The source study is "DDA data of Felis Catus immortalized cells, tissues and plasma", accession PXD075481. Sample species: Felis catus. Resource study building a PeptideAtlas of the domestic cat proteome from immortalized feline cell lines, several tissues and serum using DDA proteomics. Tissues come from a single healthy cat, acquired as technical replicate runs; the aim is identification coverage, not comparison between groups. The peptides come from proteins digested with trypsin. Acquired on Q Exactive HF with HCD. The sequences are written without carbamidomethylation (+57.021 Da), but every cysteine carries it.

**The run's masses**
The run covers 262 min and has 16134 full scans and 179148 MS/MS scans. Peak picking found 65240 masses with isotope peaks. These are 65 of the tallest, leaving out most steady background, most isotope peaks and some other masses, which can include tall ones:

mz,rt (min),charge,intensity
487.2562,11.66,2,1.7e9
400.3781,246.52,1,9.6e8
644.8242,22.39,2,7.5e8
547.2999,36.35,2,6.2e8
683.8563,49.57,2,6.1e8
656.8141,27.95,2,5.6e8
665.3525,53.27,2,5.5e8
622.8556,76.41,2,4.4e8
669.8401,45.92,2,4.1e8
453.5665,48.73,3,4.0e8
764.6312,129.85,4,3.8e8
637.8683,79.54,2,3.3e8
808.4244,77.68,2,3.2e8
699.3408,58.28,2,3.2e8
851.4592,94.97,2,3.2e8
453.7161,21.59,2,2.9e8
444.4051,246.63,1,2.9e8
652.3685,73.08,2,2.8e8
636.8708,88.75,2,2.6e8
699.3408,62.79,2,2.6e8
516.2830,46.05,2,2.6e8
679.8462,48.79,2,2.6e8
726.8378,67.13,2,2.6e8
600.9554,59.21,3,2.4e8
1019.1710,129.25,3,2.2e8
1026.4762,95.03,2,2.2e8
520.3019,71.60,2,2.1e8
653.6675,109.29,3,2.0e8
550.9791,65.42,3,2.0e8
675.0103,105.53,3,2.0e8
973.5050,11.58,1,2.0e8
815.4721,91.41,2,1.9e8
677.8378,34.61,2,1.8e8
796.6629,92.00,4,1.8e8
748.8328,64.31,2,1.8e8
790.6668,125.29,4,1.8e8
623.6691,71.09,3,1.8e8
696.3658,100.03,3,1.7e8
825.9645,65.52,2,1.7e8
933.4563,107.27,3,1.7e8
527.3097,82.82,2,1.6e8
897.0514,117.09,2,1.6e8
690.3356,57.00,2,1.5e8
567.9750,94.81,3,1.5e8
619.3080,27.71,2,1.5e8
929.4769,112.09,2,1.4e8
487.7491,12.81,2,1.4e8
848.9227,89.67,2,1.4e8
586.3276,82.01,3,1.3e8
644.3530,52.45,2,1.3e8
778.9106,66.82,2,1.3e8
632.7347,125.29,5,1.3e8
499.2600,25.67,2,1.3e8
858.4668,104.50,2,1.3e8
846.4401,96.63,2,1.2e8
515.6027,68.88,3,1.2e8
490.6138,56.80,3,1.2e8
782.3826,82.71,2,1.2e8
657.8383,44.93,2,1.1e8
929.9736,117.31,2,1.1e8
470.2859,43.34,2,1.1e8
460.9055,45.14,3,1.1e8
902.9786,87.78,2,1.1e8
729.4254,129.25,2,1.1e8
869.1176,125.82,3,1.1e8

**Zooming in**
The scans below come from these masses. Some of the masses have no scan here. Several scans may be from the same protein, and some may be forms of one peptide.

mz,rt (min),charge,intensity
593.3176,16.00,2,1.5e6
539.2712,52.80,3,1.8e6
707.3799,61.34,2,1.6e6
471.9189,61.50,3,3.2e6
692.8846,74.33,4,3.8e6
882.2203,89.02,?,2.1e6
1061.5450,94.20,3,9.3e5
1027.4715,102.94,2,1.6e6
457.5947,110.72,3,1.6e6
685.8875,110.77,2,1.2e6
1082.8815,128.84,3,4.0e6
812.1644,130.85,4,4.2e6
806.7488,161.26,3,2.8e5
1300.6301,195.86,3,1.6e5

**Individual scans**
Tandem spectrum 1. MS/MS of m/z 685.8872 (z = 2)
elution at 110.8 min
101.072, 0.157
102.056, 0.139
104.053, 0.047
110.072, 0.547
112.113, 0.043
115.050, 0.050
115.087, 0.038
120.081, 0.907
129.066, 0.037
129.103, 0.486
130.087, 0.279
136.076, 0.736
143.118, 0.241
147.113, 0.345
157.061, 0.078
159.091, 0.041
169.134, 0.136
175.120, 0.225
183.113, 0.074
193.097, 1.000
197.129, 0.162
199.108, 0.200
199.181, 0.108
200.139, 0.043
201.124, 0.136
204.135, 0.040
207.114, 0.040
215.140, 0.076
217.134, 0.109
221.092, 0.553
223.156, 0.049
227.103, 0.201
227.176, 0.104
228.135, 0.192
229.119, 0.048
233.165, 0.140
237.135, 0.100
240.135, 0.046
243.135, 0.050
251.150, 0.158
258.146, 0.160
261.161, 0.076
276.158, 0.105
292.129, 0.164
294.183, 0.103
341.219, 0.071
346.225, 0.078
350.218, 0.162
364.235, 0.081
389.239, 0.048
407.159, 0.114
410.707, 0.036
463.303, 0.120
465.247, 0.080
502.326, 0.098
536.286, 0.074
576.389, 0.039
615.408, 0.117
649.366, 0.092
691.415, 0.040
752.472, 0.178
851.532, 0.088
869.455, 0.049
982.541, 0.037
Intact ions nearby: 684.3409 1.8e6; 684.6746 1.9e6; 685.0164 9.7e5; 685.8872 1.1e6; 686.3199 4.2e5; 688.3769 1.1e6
ID: GYADIVHLLLEK
Confidence: confident, 99%
Protein: Osteoclast stimulating factor 1 (OSTF1, A0ABI7YNR4)
Peak annotations:
102.056	Imm-E
110.072	Imm-H
129.103	y1-H2O
130.087	y1-NH3
136.076	Imm-Y
147.113	y1
193.097	a2
199.181	int LL-CO
201.124	int DI-CO
215.140	int LE-CO
221.092	b2
223.156	int HL-CO
227.176	int LL
229.119	int DI
237.135	int VH
243.135	int LE
251.150	int HL
258.146	y2-H2O
276.158	y2
292.129	b3
350.218	int IVH
364.235	int HLL
389.239	y3
407.159	b4
463.303	int IVHL
465.247	int DIVH
502.326	y4
615.408	y5
752.472	y6
851.532	y7
869.455	b8
982.541	b9

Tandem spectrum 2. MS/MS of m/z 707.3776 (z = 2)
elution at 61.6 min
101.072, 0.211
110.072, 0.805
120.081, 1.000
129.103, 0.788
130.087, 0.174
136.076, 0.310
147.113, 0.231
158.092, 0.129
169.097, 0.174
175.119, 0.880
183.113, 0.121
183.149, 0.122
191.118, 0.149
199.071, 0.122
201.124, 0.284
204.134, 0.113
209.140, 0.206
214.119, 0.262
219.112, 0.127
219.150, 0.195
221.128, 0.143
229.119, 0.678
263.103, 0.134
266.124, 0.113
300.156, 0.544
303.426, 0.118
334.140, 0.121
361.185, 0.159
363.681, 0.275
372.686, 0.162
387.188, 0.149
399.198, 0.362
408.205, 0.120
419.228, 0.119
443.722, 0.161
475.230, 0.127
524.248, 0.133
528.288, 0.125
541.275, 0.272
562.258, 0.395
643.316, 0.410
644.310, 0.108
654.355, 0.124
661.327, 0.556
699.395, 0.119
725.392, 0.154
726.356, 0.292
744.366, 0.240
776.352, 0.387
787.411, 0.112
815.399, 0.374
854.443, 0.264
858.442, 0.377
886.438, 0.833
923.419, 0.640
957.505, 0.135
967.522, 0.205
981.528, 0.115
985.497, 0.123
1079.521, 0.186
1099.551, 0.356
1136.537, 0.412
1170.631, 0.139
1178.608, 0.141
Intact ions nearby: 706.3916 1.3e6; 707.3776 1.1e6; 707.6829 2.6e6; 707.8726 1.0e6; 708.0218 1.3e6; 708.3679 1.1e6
ID: LDAFIEALHQEK
Confidence: confident, 99%
Protein: Dynamin-like GTPase OPA1, mitochondrial (OPA1, A0ABI7ZJL2)
Peak annotations:
101.072	Imm-Q
110.072	Imm-H
120.081	Imm-F
129.103	y1-H2O
130.087	y1-NH3
147.113	y1
201.124	a2
229.119	b2
300.156	b3
334.140	int DAF
387.188	y3-NH3
524.248	y4-NH3
541.275	y4
654.355	y5
725.392	y6
854.443	y7
967.522	y8
Likely co-fragmented peptide: RGTGGVDTAAVGGVFDVSNADR (3+, m/z 707.69): y1 175.119, y3 361.185, y4 475.230, b6 528.288, y5 562.258, b7 643.316, y6 661.327, b8 744.366, y7 776.352, b9 815.399, b10 886.438, y8 923.419, y10 1079.521, b13 1099.551, y11 1136.537

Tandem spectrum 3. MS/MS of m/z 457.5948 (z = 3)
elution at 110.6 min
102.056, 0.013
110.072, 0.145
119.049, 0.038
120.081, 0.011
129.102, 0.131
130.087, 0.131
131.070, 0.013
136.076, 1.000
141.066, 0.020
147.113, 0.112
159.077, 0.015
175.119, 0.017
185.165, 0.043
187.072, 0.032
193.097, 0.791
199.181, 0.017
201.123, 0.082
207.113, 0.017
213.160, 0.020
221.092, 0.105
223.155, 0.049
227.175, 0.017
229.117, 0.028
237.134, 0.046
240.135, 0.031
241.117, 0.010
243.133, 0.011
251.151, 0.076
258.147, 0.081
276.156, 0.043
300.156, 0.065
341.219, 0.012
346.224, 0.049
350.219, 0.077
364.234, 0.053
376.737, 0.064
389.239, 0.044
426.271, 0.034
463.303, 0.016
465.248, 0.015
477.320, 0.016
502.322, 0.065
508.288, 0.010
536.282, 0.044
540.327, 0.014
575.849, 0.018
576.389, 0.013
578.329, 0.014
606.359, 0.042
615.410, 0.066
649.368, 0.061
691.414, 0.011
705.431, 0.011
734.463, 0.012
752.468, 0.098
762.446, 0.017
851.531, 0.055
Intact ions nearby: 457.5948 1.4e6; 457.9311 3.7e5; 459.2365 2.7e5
Same neutral mass as scan 1, at another charge and at about the same time. Recurring here: scan 1's b2, y1, y2, y3, y4, y5, y6 and y7.
ID: GYADIVHLLLEK
Confidence: confident, 99%
Protein: Osteoclast stimulating factor 1 (OSTF1, A0ABI7YNR4)
Peak annotations:
102.056	Imm-E
110.072	Imm-H
129.102	y1-H2O
130.087	y1-NH3
136.076	Imm-Y
147.113	y1
159.077	int AD-CO
185.165	int IV-CO
187.072	int AD
193.097	a2
199.181	int LL-CO
201.123	int DI-CO
213.160	int IV
221.092	b2
223.155	int HL-CO
227.175	int LL
229.117	int DI
237.134	int VH
243.133	int LE
251.151	int HL
258.147	y2-H2O
276.156	y2
300.156	int ADI
350.219	int IVH
364.234	int HLL
376.737	y6²⁺
389.239	y3
426.271	y7²⁺
463.303	int IVHL
465.248	int DIVH
477.320	int HLLL
502.322	y4
540.327	y9²⁺
575.849	y10²⁺
615.410	y5
734.463	y6-H2O
752.468	y6
851.531	y7

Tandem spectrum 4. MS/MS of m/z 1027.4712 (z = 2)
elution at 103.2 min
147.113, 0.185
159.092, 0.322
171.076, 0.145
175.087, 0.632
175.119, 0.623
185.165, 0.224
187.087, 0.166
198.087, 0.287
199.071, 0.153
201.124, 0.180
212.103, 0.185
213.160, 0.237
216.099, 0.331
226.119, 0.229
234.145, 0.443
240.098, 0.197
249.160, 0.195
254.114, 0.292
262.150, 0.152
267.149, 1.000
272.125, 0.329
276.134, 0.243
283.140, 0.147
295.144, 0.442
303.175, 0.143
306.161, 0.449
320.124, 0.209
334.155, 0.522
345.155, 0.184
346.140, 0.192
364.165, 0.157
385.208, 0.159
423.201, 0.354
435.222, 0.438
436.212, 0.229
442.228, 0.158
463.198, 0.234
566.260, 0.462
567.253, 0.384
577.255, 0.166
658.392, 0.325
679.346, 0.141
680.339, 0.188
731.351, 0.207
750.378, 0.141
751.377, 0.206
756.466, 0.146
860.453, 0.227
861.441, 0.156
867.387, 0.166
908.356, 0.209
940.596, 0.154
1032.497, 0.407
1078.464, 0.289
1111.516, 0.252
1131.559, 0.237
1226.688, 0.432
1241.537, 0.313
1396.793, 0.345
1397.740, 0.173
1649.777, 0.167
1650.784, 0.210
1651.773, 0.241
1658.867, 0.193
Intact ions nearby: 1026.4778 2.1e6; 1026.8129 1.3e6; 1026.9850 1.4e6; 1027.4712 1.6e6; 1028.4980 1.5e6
ID: [Acetyl]-ATGLGEEIYGLSEDEGESR
Confidence: confident, 99%
Protein: HECT-type E3 ubiquitin transferase (NEDD4L, A0ABI7Y7N2)
Peak annotations:
175.119	y1
254.114	b3-H2O
262.150	y2
272.125	b3
385.208	b4
442.228	b5
577.255	y5
908.356	y8
1078.464	y10
1241.537	y11
Likely co-fragmented peptide: FFQSFGDLSSADAIMSNSK (2+, m/z 1026.46): y1 147.113, y2 234.145, b2 295.144, b3 423.201, y4 435.222, y5 566.260, y6 679.346, y7 750.378

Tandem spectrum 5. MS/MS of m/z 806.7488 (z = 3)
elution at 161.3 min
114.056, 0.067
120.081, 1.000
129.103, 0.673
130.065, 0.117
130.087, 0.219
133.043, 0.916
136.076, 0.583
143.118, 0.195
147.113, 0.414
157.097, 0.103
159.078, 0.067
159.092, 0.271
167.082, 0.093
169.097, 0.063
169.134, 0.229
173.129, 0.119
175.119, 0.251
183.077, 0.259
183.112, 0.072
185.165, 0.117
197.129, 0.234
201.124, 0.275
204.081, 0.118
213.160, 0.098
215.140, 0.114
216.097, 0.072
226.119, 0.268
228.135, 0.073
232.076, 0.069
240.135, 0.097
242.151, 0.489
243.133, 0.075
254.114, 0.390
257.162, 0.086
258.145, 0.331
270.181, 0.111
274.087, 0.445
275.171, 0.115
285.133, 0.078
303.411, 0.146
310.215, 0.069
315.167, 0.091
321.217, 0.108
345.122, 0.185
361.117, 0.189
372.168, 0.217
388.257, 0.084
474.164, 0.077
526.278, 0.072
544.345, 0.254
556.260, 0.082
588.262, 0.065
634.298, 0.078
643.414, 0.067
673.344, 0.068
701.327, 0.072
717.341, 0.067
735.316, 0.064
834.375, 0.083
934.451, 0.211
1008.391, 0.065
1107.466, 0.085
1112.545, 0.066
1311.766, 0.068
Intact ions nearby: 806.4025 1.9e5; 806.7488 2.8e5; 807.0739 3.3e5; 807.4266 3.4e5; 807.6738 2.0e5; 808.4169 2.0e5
ID: [Acetyl]-ACAEYSFHVPSLEELVGVLQK
Confidence: confident, 99%
Protein: Chromosome 11 open reading frame 54 (CD1H11orf54, A0ABI7XGP8)
Peak annotations:
114.056	b1
120.081	Imm-F
129.103	y1-H2O
130.087	y1-NH3
133.043	Imm-C(cam)
136.076	Imm-Y
147.113	y1
257.162	y2-H2O
258.145	y2-NH3
270.181	int LVG
274.087	b2
275.171	y2
345.122	b3
361.117	int CAE
372.168	int SFH
388.257	y3
474.164	b4
544.345	y5
556.260	int PSLEE
643.414	y6
1008.391	b8
1107.466	b9
1311.766	y12

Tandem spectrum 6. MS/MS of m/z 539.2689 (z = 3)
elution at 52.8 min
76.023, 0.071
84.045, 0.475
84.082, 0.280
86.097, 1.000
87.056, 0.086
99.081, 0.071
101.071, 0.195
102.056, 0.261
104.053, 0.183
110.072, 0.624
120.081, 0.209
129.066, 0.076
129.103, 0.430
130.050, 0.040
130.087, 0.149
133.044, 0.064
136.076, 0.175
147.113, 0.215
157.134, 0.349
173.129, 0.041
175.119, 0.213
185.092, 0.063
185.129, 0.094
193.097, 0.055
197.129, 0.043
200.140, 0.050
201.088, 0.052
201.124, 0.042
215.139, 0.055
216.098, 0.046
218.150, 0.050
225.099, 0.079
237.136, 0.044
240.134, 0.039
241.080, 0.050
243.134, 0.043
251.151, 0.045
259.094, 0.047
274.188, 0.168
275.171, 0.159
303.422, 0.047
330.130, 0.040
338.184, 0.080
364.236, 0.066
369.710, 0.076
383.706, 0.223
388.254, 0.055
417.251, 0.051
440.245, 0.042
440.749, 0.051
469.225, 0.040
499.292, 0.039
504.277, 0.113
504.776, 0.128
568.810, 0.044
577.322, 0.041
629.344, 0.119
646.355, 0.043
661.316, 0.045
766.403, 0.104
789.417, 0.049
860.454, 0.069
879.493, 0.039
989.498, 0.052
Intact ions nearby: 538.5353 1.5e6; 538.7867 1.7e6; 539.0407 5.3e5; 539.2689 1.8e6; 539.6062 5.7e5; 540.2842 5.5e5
ID: ALEEALEAKEDLER
Confidence: fairly confident, 90%
Protein: Myosin heavy chain 11 (MYH11, A0ABI7XLU1)
Peak annotations:
84.045	Imm-E-H2O
84.082	Imm-K-NH3
86.097	Imm-L/I
102.056	Imm-E
157.134	a2
175.119	y1
185.129	b2
330.130	int EEA
417.251	y3
661.316	y5
789.417	y6
860.454	y7
989.498	y8

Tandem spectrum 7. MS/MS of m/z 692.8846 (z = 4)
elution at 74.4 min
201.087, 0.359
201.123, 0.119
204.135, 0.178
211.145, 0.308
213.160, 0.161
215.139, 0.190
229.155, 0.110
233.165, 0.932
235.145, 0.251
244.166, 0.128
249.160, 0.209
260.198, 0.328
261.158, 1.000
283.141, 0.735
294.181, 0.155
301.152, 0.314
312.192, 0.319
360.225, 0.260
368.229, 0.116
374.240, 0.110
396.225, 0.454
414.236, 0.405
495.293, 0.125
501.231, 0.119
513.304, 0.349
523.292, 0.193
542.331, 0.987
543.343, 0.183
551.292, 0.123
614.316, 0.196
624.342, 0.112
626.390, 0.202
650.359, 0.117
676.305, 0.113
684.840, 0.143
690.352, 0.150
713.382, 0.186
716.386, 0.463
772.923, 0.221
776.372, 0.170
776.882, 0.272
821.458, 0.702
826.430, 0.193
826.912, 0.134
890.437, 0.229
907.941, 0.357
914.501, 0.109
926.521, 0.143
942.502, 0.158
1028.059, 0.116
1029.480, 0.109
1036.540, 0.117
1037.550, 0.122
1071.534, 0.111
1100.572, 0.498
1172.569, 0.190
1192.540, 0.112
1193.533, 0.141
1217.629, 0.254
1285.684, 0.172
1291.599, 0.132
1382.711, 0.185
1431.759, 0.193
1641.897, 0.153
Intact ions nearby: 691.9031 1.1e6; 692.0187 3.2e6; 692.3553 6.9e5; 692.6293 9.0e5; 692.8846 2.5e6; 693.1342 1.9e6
ID: unidentified

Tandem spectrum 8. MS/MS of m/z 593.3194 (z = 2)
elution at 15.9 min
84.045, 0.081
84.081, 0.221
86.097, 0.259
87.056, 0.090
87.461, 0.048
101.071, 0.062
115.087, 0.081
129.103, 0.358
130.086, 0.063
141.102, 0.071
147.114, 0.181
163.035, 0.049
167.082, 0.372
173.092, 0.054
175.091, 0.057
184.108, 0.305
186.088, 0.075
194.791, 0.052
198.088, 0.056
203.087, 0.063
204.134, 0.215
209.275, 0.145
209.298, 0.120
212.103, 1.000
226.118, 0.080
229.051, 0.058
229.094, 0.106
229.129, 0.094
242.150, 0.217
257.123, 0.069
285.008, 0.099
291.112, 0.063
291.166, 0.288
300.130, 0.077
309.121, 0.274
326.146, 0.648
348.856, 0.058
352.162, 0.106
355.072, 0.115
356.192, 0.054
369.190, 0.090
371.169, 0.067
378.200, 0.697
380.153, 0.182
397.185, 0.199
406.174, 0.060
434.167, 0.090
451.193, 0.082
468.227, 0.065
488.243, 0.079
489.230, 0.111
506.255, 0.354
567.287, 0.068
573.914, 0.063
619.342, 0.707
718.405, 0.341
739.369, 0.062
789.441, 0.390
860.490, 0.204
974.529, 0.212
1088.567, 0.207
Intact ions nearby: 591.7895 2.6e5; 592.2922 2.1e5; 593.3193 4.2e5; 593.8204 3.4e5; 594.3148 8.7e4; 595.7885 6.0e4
ID: PNNAAVLQSSGK
Confidence: confident, 99%
Protein: Peptidylglycine alpha-amidating monooxygenase (PAM, A0ABI7YCV6)
Peak annotations:
84.045	Imm-Q-NH3
84.081	Imm-K-NH3
86.097	Imm-L/I
87.056	Imm-N
101.071	Imm-Q
129.103	y1-H2O
130.086	y1-NH3
147.114	y1
184.108	a2
186.088	int NA
204.134	y2
212.103	b2
229.094	int NN
242.150	int LQ
257.123	int NAA
291.166	y3
300.130	int NNA
309.121	b3-NH3
326.146	b3
356.192	int NAAV
369.190	a4
371.169	int NNAA
378.200	y4
380.153	b4-NH3
397.185	b4
451.193	b5-NH3
468.227	b5
488.243	y5-H2O
489.230	y5-NH3
506.255	y5
567.287	b6
619.342	y6
718.405	y7
789.441	y8
860.490	y9
974.529	y10
1088.567	y11

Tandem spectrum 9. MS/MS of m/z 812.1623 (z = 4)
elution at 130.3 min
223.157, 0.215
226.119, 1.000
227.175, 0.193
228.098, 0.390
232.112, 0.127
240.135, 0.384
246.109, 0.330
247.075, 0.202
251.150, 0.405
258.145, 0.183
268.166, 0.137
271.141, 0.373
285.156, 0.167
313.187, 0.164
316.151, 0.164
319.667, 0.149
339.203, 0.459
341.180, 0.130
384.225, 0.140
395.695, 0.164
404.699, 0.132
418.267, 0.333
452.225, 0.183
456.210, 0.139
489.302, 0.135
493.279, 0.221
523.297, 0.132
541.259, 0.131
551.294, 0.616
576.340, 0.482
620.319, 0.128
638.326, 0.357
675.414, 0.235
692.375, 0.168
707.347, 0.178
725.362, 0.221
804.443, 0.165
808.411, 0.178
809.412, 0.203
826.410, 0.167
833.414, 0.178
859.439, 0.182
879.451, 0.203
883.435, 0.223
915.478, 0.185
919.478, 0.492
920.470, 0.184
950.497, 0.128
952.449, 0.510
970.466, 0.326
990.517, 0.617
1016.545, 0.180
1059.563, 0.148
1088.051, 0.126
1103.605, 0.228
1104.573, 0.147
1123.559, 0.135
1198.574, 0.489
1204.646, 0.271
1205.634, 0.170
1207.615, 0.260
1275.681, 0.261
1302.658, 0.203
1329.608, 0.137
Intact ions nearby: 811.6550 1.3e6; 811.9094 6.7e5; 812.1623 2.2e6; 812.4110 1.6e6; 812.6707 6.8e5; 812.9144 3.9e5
ID: SGTIGSSELPAAFEAAGFHLNEHLYNMIIR
Confidence: tentative, 60%
Protein: EF-hand domain-containing protein (PCYOX1, A0ABI7ZTT2), if the peptide is right
Peak annotations:
228.098	b3-H2O
246.109	b3
341.180	b4-H2O
1059.563	y8
1088.051	y18²⁺
1123.559	y19²⁺
1207.615	y21²⁺
1302.658	y10
1329.608	b14-H2O

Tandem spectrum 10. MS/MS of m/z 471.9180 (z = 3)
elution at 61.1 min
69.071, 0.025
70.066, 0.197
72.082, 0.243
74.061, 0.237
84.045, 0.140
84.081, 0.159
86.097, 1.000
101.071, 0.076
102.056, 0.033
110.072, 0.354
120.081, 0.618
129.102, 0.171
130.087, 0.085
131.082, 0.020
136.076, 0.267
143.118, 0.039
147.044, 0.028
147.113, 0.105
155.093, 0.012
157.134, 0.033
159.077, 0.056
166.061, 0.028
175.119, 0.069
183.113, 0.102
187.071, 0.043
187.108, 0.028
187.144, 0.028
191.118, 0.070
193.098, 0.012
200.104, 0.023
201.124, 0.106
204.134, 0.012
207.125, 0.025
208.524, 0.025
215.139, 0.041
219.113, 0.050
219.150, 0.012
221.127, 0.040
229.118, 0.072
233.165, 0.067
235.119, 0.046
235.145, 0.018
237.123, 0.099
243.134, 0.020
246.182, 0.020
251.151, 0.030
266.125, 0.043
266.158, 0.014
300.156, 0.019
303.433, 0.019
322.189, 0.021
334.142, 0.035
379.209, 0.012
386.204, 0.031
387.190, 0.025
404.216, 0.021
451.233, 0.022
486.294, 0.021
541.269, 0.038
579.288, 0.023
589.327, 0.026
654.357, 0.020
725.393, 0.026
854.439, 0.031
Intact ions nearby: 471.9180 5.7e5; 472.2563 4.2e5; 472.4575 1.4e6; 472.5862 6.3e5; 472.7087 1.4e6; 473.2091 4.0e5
Same neutral mass as scan 2, in a different charge state and at about the same time. The peaks in common include that scan's b2, b3, y1, y4, y5, y6 and y7.
ID: LDAFIEALHQEK
Confidence: confident, 99%
Protein: Dynamin-like GTPase OPA1, mitochondrial (OPA1, A0ABI7ZJL2)
Peak annotations:
74.061	y1²⁺
84.045	Imm-E-H2O
84.081	Imm-K-NH3
86.097	Imm-L/I
101.071	Imm-Q
102.056	Imm-E
110.072	Imm-H
120.081	Imm-F
129.102	y1-H2O
130.087	y1-NH3
147.113	y1
159.077	int DA-CO
187.071	int DA
191.118	int AF-CO
201.124	a2
215.139	int IE-CO
219.113	int AF
229.118	b2
243.134	int IE
251.151	int LH
266.125	int HQ
300.156	b3
322.189	int ALH
334.142	int DAF
379.209	int LHQ
386.204	y3-H2O
387.190	y3-NH3
404.216	y3
451.233	int EALH
541.269	y4
654.357	y5
725.393	y6
854.439	y7

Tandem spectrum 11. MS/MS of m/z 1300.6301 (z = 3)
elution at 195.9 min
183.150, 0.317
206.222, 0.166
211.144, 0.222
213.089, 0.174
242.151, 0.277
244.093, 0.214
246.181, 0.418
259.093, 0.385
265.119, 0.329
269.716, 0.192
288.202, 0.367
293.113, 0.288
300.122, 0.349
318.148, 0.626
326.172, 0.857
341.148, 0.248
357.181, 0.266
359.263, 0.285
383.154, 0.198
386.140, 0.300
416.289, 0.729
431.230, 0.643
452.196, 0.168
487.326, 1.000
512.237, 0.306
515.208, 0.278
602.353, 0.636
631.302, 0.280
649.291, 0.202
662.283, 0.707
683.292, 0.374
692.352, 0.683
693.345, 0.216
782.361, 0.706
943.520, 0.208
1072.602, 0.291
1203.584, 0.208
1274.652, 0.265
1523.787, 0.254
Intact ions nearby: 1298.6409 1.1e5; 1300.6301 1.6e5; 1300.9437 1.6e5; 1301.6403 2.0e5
ID: EYFPLDGEGNVIPSDTNFVDTWEAMEELVDAGLVK
Confidence: tentative, 60%
Protein: NADP-dependent oxidoreductase domain-containing protein (AKR1B1, A0ABI7WVV1), if the peptide is right
Peak annotations:
242.151	int AGL
244.093	int GEG
246.181	y2
265.119	a2
293.113	b2
300.122	int PSD
326.172	int PLD
359.263	y3
416.289	y4
487.326	y5
512.237	int PLDGE
515.208	int PSDTN
602.353	y6
662.283	int PSDTNF
693.345	y13-H2O²⁺
1072.602	y10
1274.652	y12

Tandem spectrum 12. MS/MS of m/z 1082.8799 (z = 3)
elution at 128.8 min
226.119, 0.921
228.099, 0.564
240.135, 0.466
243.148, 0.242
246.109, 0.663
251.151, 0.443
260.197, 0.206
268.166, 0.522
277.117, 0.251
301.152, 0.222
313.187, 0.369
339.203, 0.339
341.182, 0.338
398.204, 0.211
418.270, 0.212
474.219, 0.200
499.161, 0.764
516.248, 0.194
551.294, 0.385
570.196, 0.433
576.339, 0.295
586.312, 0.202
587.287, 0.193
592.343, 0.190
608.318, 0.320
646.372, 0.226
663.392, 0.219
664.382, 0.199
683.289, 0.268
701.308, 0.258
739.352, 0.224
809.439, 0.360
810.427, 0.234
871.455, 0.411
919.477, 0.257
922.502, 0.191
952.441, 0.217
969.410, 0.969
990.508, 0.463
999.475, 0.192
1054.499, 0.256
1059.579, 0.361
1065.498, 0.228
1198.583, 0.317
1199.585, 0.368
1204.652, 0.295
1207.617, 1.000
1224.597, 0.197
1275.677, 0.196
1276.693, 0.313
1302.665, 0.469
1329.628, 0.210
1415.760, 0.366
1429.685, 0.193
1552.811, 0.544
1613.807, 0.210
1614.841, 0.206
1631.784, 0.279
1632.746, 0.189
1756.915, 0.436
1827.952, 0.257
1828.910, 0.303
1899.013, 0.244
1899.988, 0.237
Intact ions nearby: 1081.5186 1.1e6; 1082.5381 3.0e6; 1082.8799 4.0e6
ID: SGTIGSSELPAAFEAAGFHLNEHLYNMIIR isolated at M+1
Confidence: fairly confident, 90%
Protein: EF-hand domain-containing protein (PCYOX1, A0ABI7ZTT2)
Peak annotations:
228.099	b3-H2O
240.135	int PAA
246.109	b3
341.182	b4-H2O
398.204	b5-H2O
516.248	int PAAFE
587.287	int PAAFEA
646.372	y5
701.308	b8-H2O
809.439	y6
1059.579	y8
1207.617	y21²⁺
1302.665	y10
1329.628	b14-H2O
1415.760	y11
1552.811	y12
1756.915	y14
1827.952	y15

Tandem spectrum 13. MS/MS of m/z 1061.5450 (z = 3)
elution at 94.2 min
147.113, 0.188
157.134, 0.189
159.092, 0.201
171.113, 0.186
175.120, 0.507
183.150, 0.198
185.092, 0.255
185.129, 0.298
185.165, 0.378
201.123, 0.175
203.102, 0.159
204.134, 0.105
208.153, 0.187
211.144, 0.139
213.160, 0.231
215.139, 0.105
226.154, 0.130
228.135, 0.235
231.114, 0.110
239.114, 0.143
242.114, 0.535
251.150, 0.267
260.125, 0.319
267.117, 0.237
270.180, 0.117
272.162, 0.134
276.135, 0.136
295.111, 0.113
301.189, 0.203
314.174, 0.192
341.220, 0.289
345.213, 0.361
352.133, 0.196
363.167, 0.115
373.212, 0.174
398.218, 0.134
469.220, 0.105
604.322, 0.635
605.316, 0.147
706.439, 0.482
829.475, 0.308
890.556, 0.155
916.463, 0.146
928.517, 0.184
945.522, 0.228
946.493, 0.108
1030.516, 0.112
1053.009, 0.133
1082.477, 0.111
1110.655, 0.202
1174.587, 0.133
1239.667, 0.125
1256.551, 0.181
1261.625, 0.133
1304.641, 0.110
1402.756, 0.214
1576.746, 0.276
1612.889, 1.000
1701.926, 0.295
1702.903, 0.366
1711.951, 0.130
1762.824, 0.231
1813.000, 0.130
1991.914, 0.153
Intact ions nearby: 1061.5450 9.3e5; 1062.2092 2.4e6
ID: IVQFSPTGTFITQWGEESSGSNPKPGQFR
Confidence: fairly confident, 90%
Protein: Peptidylglycine alpha-amidating monooxygenase (PAM, A0ABI7YCV6)
Peak annotations:
159.092	Imm-W
175.120	y1
185.165	a2
213.160	b2
341.220	b3
363.167	int QFS
604.322	y5
829.475	y7
1053.009	y19²⁺
1174.587	y11
1261.625	y12
1304.641	y24²⁺
1402.756	b13-H2O
1576.746	y15
1762.824	y16
1991.914	y18
Likely co-fragmented peptide: TTGIVMDSGDGVTHTVPIYEGYALPHAILR (3+, m/z 1061.88): b2 203.102, b3 260.125, b4 373.212, y6 706.439, y8 890.556, y14 1612.889, y15 1711.951, y16 1813.000

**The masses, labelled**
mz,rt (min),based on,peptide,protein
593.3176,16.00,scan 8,PNNAAVLQSSGK,PAM
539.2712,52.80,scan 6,ALEEALEAKEDLER,MYH11
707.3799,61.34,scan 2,LDAFIEALHQEK,OPA1
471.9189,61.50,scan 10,LDAFIEALHQEK,OPA1
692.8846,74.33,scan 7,not assigned,-
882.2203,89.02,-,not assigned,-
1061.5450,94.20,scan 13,IVQFSPTGTFITQWGEESSGSNPKPGQFR,PAM
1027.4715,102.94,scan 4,[Acetyl]-ATGLGEEIYGLSEDEGESR,NEDD4L
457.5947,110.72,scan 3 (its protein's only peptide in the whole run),GYADIVHLLLEK,OSTF1 (rests on one peptide)
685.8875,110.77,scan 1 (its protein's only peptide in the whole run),GYADIVHLLLEK,OSTF1 (rests on one peptide)
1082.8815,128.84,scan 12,SGTIGSSELPAAFEAAGFHLNEHLYNMIIR isolated at M+1,PCYOX1
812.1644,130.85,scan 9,SGTIGSSELPAAFEAAGFHLNEHLYNMIIR (uncertain),"PCYOX1, if the peptide is right"
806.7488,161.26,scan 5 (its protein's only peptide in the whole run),[Acetyl]-ACAEYSFHVPSLEELVGVLQK,CD1H11orf54 (rests on one peptide)
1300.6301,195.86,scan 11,EYFPLDGEGNVIPSDTNFVDTWEAMEELVDAGLVK (uncertain),"AKR1B1, if the peptide is right"

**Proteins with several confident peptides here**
- Scans 8 and 13: 2 peptides of Peptidylglycine alpha-amidating monooxygenase (PAM, A0ABI7YCV6). These scans cover residues 564-575 and 656-684 of its 974 residues.